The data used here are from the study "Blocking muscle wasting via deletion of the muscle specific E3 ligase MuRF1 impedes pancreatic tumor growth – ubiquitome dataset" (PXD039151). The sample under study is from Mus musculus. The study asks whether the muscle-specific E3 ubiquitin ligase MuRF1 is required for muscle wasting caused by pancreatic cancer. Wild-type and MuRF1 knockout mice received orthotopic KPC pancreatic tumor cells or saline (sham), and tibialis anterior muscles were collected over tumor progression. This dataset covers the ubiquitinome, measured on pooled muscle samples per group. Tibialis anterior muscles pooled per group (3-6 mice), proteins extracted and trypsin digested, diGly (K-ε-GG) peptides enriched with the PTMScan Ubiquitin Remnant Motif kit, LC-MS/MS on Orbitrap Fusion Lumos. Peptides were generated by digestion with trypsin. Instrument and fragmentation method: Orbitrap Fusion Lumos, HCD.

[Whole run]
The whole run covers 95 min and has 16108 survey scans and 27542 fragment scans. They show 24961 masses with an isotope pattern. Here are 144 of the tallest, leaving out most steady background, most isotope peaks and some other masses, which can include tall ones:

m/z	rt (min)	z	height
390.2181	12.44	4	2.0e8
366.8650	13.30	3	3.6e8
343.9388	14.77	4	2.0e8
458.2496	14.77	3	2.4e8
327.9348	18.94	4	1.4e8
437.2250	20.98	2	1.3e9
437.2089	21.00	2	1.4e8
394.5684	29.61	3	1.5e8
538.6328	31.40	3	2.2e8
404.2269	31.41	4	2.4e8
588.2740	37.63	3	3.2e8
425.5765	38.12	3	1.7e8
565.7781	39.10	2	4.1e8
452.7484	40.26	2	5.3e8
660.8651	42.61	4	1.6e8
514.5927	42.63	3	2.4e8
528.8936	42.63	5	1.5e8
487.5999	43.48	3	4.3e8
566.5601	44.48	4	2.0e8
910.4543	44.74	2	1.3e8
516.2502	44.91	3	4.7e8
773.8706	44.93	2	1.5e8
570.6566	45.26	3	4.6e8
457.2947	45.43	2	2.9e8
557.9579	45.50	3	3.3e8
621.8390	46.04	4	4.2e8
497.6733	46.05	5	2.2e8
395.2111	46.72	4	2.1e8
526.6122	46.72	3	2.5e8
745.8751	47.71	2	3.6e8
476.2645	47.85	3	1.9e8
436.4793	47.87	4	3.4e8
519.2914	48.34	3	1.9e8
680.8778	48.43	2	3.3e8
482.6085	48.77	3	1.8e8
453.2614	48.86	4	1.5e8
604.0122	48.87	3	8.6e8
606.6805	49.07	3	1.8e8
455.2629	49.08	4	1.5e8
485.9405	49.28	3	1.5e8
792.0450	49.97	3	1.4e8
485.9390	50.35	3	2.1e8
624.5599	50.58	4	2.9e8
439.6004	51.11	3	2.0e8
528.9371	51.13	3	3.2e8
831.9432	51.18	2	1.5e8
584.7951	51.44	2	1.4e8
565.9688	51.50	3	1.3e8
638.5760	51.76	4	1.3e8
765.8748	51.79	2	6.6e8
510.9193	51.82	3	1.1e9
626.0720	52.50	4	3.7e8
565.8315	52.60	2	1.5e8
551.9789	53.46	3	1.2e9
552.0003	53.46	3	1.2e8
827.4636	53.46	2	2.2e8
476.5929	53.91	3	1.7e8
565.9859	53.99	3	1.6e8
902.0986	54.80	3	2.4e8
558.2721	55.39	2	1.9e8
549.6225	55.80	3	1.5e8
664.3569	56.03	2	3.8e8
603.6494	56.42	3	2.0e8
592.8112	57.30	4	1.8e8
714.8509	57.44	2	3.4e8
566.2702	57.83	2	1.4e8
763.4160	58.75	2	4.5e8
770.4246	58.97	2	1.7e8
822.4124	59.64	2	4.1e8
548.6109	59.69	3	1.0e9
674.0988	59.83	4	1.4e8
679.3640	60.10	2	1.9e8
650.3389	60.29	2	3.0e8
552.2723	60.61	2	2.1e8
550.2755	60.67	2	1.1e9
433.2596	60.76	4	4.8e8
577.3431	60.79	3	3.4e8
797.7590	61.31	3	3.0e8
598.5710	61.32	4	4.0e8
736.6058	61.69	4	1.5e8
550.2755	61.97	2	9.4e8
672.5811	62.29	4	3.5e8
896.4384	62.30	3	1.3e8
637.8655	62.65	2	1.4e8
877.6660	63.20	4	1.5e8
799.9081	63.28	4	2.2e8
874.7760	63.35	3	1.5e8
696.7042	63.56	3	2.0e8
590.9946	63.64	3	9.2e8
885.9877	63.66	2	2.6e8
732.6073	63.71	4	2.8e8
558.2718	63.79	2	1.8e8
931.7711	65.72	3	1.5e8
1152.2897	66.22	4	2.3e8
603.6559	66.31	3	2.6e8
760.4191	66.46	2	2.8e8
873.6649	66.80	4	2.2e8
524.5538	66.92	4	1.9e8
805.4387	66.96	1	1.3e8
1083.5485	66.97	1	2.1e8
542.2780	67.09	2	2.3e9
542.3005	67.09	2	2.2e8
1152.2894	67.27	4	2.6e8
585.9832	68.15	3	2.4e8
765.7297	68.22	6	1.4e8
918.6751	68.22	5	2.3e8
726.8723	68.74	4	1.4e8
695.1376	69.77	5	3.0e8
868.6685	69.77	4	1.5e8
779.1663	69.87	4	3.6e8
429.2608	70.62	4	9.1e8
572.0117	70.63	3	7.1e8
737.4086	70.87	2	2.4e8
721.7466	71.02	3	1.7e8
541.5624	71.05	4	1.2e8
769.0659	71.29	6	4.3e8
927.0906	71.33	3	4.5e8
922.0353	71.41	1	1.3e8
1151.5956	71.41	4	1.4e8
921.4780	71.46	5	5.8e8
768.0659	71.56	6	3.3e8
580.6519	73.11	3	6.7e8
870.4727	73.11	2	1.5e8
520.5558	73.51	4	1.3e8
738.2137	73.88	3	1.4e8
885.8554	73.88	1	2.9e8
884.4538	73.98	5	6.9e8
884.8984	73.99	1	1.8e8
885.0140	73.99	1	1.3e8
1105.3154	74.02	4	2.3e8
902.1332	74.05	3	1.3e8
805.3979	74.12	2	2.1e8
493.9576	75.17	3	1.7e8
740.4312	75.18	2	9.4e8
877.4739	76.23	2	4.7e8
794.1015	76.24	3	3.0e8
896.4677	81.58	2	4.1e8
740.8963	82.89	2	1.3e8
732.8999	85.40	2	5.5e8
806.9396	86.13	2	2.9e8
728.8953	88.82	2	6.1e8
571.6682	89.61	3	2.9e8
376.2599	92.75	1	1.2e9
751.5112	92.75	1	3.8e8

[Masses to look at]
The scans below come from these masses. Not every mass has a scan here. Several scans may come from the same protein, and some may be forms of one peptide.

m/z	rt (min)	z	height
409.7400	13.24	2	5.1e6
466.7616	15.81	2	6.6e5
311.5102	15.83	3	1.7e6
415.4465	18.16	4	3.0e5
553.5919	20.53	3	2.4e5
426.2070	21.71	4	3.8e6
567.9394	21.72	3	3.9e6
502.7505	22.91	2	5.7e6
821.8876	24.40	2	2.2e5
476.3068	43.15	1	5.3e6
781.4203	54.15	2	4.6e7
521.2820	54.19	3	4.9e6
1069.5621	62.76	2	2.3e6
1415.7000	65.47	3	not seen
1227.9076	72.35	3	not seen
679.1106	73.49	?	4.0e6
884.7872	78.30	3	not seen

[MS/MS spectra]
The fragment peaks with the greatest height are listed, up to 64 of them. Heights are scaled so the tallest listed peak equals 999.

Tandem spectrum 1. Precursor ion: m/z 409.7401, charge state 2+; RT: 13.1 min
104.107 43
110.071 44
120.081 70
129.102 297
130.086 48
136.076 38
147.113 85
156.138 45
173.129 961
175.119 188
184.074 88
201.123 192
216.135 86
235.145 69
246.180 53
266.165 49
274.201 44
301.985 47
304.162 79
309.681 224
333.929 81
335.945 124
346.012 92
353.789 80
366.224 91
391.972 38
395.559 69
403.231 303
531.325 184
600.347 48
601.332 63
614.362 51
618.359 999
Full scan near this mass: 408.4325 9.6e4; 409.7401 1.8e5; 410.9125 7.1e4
Rank 1: SLSKVER
Reliability: 99%
Lower-ranked matches: nothing close
Annotation:
mz,ion
173.129,a2
175.119,y1
201.123,b2
216.135,internal SK
266.165,y4 2+
304.162,y2
309.681,y5 2+
366.224,y6 2+
403.231,y3
531.325,y4
600.347,y5-H2O
601.332,y5-NH3
618.359,y5

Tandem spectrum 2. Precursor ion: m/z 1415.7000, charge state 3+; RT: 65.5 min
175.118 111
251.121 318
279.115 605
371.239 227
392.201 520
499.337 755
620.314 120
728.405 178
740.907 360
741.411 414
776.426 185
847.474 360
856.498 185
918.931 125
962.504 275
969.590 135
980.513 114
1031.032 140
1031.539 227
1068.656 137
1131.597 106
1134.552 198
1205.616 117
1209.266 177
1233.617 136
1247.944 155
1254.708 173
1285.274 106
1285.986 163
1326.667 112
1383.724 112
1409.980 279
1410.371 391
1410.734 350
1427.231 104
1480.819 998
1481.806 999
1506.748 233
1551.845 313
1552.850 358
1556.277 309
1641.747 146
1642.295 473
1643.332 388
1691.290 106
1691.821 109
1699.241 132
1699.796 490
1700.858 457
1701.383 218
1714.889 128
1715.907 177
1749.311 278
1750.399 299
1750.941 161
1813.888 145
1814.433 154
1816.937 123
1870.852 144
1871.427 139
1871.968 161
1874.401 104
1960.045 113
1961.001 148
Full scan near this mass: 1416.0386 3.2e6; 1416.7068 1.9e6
Rank 1: MFIIDKVDGDVC(cam)SLN(deam)EFSITGSTYAPEGEVLKNDKPVR
Reliability: 45%
Lower-ranked matches: nothing close
Annotation:
mz,ion
175.118,y1
251.121,a2
279.115,b2
371.239,y3
392.201,b3
499.337,y4
620.314,b5
728.405,y6
740.907,y13 2+
741.411,y13 2+ isotope
776.426,y14 2+
847.474,b7
856.498,y7
962.504,b8
969.590,y8
980.513,y18 2+
1031.032,y19 2+
1031.539,y19 2+ isotope
1068.656,y9
1134.552,b10
1205.616,a11
1233.617,b11
1254.708,y11
1326.667,y24 2+
1480.819,y13
1506.748,y27 2+
1551.845,y14
1552.850,y14 isotope
1556.277,y28 2+
1642.295,y30 2+
1691.290,y31-NH3 2+
1699.796,y31 2+
1714.889,y15
1715.907,y15 isotope
1749.311,y32 2+
1960.045,y18

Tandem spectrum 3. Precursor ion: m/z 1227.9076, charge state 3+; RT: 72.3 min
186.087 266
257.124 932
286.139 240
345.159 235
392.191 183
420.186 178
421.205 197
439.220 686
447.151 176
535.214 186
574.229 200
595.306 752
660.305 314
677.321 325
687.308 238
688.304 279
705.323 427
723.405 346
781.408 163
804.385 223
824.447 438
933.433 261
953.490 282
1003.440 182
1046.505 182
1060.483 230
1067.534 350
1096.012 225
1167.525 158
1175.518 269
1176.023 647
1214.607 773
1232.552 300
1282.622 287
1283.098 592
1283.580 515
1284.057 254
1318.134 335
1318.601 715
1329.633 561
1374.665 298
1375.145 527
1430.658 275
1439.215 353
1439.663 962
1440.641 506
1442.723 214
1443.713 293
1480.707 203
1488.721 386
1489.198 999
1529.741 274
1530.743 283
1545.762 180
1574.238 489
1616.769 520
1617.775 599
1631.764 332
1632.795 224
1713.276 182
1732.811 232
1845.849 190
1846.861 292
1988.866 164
Rank 1: AGQYDGLVELATIC(cam)ALC(cam)N(deam)DSSLDFNETKGVYEK
Reliability: 50%
Lower-ranked matches: nothing close
Annotation:
mz,ion
186.087,internal GQ
257.124,b3
286.139,internal DGL
345.159,internal IC(cam)A
392.191,a4
420.186,b4
421.205,y3-H2O
439.220,y3
535.214,b5
574.229,b6-H2O
595.306,y5
687.308,b7-H2O
688.304,b7-NH3
705.323,b7
723.405,y6
804.385,b8
824.447,y7
933.433,b9
953.490,y8
1046.505,b10
1060.483,y18 2+
1067.534,y9
1096.012,y19 2+
1176.023,y20 2+
1214.607,y10
1232.552,y21 2+
1283.098,y22 2+
1318.601,y23 2+
1329.633,y11
1375.145,y24 2+
1430.658,y25-H2O 2+
1439.663,y25 2+
1442.723,y12
1480.707,y26-NH3 2+
1489.198,y26 2+
1529.741,y13
1530.743,y13 isotope
1545.762,y27 2+
1574.238,y28 2+
1616.769,y14
1617.775,y14 isotope
1631.764,y29 2+
1713.276,y30 2+
1846.861,y16
1988.866,y17-H2O

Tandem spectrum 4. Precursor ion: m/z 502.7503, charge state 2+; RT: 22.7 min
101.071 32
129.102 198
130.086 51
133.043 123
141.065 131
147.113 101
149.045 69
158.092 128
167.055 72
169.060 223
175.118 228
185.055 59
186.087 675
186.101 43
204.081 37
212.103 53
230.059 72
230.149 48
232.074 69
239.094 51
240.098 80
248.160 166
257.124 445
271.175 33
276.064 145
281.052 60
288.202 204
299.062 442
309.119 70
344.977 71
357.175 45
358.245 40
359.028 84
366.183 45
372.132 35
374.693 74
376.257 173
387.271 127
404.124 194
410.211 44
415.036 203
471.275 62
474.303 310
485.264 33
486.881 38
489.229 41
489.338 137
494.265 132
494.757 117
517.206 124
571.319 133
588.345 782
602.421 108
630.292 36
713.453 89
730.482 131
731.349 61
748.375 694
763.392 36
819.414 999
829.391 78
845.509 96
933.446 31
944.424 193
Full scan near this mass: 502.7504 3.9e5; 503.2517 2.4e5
Rank 1: ANAC(cam)NSVIR
Reliability: 99%
Lower-ranked matches: nothing close
Annotation:
mz,ion
133.043,imm(C(cam))
158.092,a2
169.060,b2-NH3
175.118,y1
186.087,b2
204.081,internal AC(cam)-CO
232.074,internal AC(cam)
240.098,b3-NH3
257.124,b3
271.175,y2-NH3
288.202,y2
374.693,y6 2+
387.271,y3
410.211,y7 2+
474.303,y4
571.319,y5-NH3
588.345,y5
731.349,y6-NH3
748.375,y6
819.414,y7
Probable second peptide in the scan: C(cam)DQLIKTK/2 at m/z 503.28, with y1 147.113, y2 248.160, b2 276.064, y3 376.257, b3 404.124, y4 489.338, b4 517.206, y5 602.421, b5 630.292, y6 730.482, y7 845.509

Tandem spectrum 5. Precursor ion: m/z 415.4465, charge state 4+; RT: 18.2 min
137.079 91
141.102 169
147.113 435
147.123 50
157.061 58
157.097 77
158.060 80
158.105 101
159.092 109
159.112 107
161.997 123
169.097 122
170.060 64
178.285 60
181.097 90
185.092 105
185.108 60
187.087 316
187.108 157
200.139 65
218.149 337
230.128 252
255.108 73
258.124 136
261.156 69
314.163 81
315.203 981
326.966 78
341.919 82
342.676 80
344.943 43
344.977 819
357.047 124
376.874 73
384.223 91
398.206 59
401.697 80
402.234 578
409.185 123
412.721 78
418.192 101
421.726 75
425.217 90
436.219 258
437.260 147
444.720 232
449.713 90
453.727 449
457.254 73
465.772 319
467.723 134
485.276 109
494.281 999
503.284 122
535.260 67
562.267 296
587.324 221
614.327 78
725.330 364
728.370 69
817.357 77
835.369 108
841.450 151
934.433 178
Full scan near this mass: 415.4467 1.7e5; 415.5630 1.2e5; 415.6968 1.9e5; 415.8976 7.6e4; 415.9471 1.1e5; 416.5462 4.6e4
Rank 1: DRK(gg)SM(ox)SVYC(cam)SPAK
Reliability: 99%
Lower-ranked matches: nothing close
Annotation:
mz,ion
147.113,y1
158.105,y3 2+
200.139,y2-H2O
218.149,y2
255.108,b2-NH3
315.203,y3
384.223,y4-H2O
402.234,y4
409.185,b6-H2O 2+
418.192,b6 2+
467.723,b7 2+
562.267,y5
725.330,y6
817.357,b6-H2O
835.369,b6
934.433,b7

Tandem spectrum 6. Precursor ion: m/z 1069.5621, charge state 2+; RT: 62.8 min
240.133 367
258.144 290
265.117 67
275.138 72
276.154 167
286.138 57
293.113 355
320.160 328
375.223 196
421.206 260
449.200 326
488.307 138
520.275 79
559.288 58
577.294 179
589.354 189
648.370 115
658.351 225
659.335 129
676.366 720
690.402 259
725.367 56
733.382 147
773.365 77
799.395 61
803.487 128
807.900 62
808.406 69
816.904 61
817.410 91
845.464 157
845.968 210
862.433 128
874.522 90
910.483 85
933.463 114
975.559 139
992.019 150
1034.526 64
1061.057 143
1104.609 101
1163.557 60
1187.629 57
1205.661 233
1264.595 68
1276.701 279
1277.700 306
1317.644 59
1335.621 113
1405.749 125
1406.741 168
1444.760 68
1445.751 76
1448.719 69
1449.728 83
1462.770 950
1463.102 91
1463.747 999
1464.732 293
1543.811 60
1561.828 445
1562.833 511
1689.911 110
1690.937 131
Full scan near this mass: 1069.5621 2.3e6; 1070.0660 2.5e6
Rank 1: GVYEKVGEATETALTTLVEK
Reliability: 99%
Lower-ranked matches: nothing close
Annotation:
mz,ion
258.144,y2-H2O
265.117,internal YE-CO
276.154,y2
286.138,internal VGE
293.113,internal YE
320.160,b3
375.223,y3
421.206,a4
449.200,b4
488.307,y4
520.275,internal VYEK
559.288,b5-H2O
577.294,b5
589.354,y5
648.370,a6
658.351,b6-H2O
659.335,b6-NH3
676.366,b6
690.402,y6
733.382,b7
803.487,y7
816.904,b16-H2O 2+
817.410,b16-NH3 2+
845.464,y16 2+
845.968,y16 2+ isotope
862.433,b8
874.522,y8
933.463,b9
975.559,y9
1034.526,b10
1061.057,precursor-NH3 2+
1104.609,y10
1163.557,b11
1187.629,y11-H2O
1205.661,y11
1264.595,b12
1276.701,y12
1277.700,y12 isotope
1317.644,b13-H2O
1335.621,b13
1405.749,y13
1406.741,y13 isotope
1444.760,y14-H2O
1445.751,y14-NH3
1448.719,b14
1449.728,b14 isotope
1462.770,y14
1543.811,y15-H2O
1561.828,y15
1562.833,y15 isotope
1689.911,y16

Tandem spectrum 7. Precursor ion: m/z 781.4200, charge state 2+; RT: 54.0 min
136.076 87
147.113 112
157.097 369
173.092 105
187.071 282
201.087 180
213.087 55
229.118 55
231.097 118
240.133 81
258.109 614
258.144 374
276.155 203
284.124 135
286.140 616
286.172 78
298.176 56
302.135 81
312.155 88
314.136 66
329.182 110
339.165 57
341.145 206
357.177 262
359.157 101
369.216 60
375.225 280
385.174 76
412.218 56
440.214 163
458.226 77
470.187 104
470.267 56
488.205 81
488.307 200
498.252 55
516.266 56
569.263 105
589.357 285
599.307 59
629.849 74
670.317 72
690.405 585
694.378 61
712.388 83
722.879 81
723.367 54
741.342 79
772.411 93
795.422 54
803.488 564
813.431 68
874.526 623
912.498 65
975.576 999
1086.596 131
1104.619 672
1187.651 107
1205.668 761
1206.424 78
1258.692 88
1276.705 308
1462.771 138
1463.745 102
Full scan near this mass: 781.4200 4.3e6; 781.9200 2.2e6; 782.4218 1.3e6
Relative to scan 6, this peptide measures about 576.28 Da lighter. Recurring here: that scan's y6, y7, y8, y9, y10, y11, y12 and y14. Moved by the same mass: that scan's b7 to 157.097 (b2 here), b9 to 357.177 (b4 here).
Rank 1: VGEATETALTTLVEK
Reliability: 99%
Lower-ranked matches: nothing close
Annotation:
mz,ion
147.113,y1
157.097,b2
173.092,internal AT
187.071,internal GE
201.087,internal EA
213.087,internal TE-H2O
229.118,internal VE
231.097,internal TE
258.109,internal GEA
258.144,a3
276.155,y2
284.124,internal EAT-H2O
286.140,b3
302.135,internal EAT
329.182,a4
339.165,b4-H2O
357.177,b4
359.157,internal GEAT
375.225,y3
440.214,b5-H2O
458.226,b5
488.307,y4
569.263,b6-H2O
589.357,y5
629.849,y12-H2O 2+
690.405,y6
694.378,y13-H2O 2+
722.879,y14-H2O 2+
723.367,y14-NH3 2+
741.342,b8-H2O
772.411,precursor-H2O 2+
803.488,y7
874.526,y8
975.576,y9
1086.596,y10-H2O
1104.619,y10
1187.651,y11-H2O
1205.668,y11
1258.692,y12-H2O
1276.705,y12
1462.771,y14

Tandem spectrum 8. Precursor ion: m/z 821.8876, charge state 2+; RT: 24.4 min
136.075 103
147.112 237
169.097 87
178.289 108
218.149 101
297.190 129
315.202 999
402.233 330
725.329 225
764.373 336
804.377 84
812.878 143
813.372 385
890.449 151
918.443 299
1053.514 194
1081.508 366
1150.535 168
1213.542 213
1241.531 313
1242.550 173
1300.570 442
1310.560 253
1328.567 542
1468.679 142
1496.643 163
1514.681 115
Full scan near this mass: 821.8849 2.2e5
Compared with scan 5, this peptide measures about 16.00 Da lighter. Recurring here: that scan's y1, y2, y3, y4 and y6. Shifted by that mass: scan 5's b7 to 918.443.
Rank 1: DRK(gg)SMSVYC(cam)SPAK
Reliability: 99%
Lower-ranked matches: nothing close
Annotation:
mz,ion
136.075,imm(Y)
147.112,y1
169.097,internal PA
218.149,y2
297.190,y3-H2O
315.202,y3
402.233,y4
725.329,y6
764.373,y12 2+
812.878,precursor-H2O 2+
813.372,precursor-NH3 2+
890.449,a7
918.443,b7
1053.514,a8
1081.508,b8
1213.542,a9
1241.531,b9
1300.570,a10
1310.560,b10-H2O
1328.567,b10
1496.643,b12

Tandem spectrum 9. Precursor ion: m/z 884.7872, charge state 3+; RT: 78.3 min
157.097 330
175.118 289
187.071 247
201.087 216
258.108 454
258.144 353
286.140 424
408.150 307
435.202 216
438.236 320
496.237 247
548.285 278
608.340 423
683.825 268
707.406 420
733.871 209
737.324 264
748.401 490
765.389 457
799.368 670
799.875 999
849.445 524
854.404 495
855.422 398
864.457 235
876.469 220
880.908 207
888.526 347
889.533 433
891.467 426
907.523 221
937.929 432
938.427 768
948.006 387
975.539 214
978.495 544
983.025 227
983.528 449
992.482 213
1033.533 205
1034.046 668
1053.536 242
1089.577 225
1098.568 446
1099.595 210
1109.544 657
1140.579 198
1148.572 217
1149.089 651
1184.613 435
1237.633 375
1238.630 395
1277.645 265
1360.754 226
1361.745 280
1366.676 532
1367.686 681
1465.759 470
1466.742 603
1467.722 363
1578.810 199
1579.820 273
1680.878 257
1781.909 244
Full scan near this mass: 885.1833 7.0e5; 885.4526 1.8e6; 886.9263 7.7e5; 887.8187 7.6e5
Relative to scan 7, this peptide measures about 1090.51 Da heavier. Shared peaks include scan 7's b2 and b3. Moved by the same mass: that scan's y1 to 1237.633 (y10 here), y2 to 1366.676 (y11 here), y3 to 1465.759 (y12 here), y4 to 1578.810 (y13 here).
Rank 1: VGEATETALTTLVEKMNVFNTEVR
Reliability: 99%
Lower-ranked matches: nothing close
Annotation:
mz,ion
157.097,b2
175.118,y1
258.108,internal GEA
258.144,a3
286.140,b3
765.389,y6
864.457,y7
978.495,y8
983.025,y17 2+
983.528,y17 2+ isotope
1109.544,y9
1237.633,y10
1238.630,y10 isotope
1366.676,y11
1367.686,y11 isotope
1465.759,y12
1578.810,y13
1579.820,y13 isotope
Probable second peptide in the scan: KLSDQC(cam)TGLQGFLVFHSFGGGTGSGFTSLLMER/4 at m/z 884.44, with y3 435.202, y4 548.285, y6 748.401, y7 849.445, y9 1053.536

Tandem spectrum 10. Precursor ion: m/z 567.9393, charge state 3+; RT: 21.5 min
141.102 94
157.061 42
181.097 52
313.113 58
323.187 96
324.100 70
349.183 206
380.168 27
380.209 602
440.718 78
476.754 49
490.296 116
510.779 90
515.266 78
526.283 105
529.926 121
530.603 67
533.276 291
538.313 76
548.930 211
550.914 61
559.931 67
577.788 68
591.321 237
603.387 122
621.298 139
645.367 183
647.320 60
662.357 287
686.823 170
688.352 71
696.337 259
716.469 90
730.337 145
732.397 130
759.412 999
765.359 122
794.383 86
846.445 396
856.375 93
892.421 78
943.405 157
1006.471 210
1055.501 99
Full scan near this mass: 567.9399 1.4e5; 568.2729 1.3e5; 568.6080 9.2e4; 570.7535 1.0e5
Rank 1: KSMSVYC(cam)SPAK(gg)SSR
Reliability: 99%
Lower-ranked matches: nothing close
Annotation:
mz,ion
324.100,internal YC(cam)
349.183,y3
380.209,y6 2+
515.266,b5-H2O
533.276,b5
591.321,y4
662.357,y5
696.337,b6
759.412,y6
846.445,y7
856.375,b7
943.405,b8
1006.471,y8

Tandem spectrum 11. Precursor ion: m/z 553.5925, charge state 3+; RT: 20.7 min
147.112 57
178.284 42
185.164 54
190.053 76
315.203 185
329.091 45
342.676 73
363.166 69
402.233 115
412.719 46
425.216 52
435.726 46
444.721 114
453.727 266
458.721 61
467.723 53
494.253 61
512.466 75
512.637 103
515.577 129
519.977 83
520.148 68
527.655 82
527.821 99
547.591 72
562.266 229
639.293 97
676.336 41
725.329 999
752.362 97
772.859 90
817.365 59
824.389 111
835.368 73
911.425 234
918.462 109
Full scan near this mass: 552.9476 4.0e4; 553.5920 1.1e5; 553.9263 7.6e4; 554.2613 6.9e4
Same neutral mass as scan 5, at another charge, but 2 min later. Shared peaks include that scan's b6, b7 2+, y1, y3, y4, y5 and y6.
Rank 1: DRK(gg)SM(ox)SVYC(cam)SPAK
Reliability: 99%
Lower-ranked matches: nothing close
Annotation:
mz,ion
147.112,y1
315.203,y3
363.166,y6 2+
402.233,y4
458.721,b7-H2O 2+
467.723,b7 2+
547.591,precursor-H2O 3+
562.266,y5
725.329,y6
817.365,b6-H2O
824.389,y7
835.368,b6
911.425,y8

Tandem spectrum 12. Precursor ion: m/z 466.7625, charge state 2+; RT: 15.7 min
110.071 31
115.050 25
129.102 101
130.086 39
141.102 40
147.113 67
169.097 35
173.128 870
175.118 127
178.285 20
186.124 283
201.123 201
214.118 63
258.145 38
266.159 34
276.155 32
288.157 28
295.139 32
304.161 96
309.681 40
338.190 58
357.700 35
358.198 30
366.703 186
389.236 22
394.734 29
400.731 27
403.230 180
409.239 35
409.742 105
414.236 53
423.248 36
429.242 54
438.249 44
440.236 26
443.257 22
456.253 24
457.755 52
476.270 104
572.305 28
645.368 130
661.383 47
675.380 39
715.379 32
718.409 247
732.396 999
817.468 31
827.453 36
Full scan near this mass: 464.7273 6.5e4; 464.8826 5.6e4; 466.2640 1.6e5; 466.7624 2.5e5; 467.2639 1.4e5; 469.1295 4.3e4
Relative to scan 1, this peptide measures about 114.04 Da heavier. Shared peaks include that scan's b2, y1, y2 and y3. Moved by the same mass, divided by the ion's charge: scan 1's y4 to 645.368, y5 to 732.396, y5 2+ to 366.703, y6 2+ to 423.248.
Rank 1: SLSK(gg)VER
Reliability: 99%
Lower-ranked matches: nothing close
Annotation:
mz,ion
173.128,a2
175.118,y1
201.123,b2
288.157,b3
304.161,y2
357.700,y5-H2O 2+
366.703,y5 2+
403.230,y3
414.236,y6-H2O 2+
423.248,y6 2+
429.242,internal SK(gg)V
457.755,precursor-H2O 2+
645.368,y4
715.379,y5-NH3
732.396,y5

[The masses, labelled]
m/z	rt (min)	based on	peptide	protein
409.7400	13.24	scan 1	SLSKVER	Atp2a1 (or a close relative)
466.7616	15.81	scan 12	SLSK(gg)VER	Atp2a1 (or a close relative)
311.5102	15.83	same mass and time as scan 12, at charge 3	SLSK(gg)VER	Atp2a1 (or a close relative)
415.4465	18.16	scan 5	DRK(gg)SM(ox)SVYC(cam)SPAK	Atp2a1
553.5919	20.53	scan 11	DRK(gg)SM(ox)SVYC(cam)SPAK	Atp2a1
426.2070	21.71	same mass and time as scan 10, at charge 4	KSMSVYC(cam)SPAK(gg)SSR	Atp2a1
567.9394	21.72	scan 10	KSMSVYC(cam)SPAK(gg)SSR	Atp2a1
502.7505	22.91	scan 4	ANAC(cam)NSVIR	Atp2a1
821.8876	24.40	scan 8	DRK(gg)SMSVYC(cam)SPAK	Atp2a1
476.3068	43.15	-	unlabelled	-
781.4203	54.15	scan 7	VGEATETALTTLVEK	Atp2a1
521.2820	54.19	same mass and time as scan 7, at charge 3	VGEATETALTTLVEK	Atp2a1
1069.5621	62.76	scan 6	GVYEKVGEATETALTTLVEK	Atp2a1
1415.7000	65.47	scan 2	MFIIDKVDGDVC(cam)SLN(deam)EFSITGSTYAPEGEVLKNDKPVR (only a guess)	Atp2a1, if the peptide is right
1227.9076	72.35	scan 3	AGQYDGLVELATIC(cam)ALC(cam)N(deam)DSSLDFNETKGVYEK (uncertain)	Atp2a1, if the peptide is right
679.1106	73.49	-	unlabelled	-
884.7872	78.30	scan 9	VGEATETALTTLVEKMNVFNTEVR	Atp2a1

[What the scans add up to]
- Scans 1, 4, 5, 6, 7, 8, 9, 10, 11 and 12: 7 peptides of Sarcoplasmic/endoplasmic reticulum calcium ATPase 1 (Atp2a1, Q8R429). These scans cover residues 432-476 and 490-505 of its 994 residues. 1 of the peptides could also come from a close relative. Scans 2 and 3 may belong here too.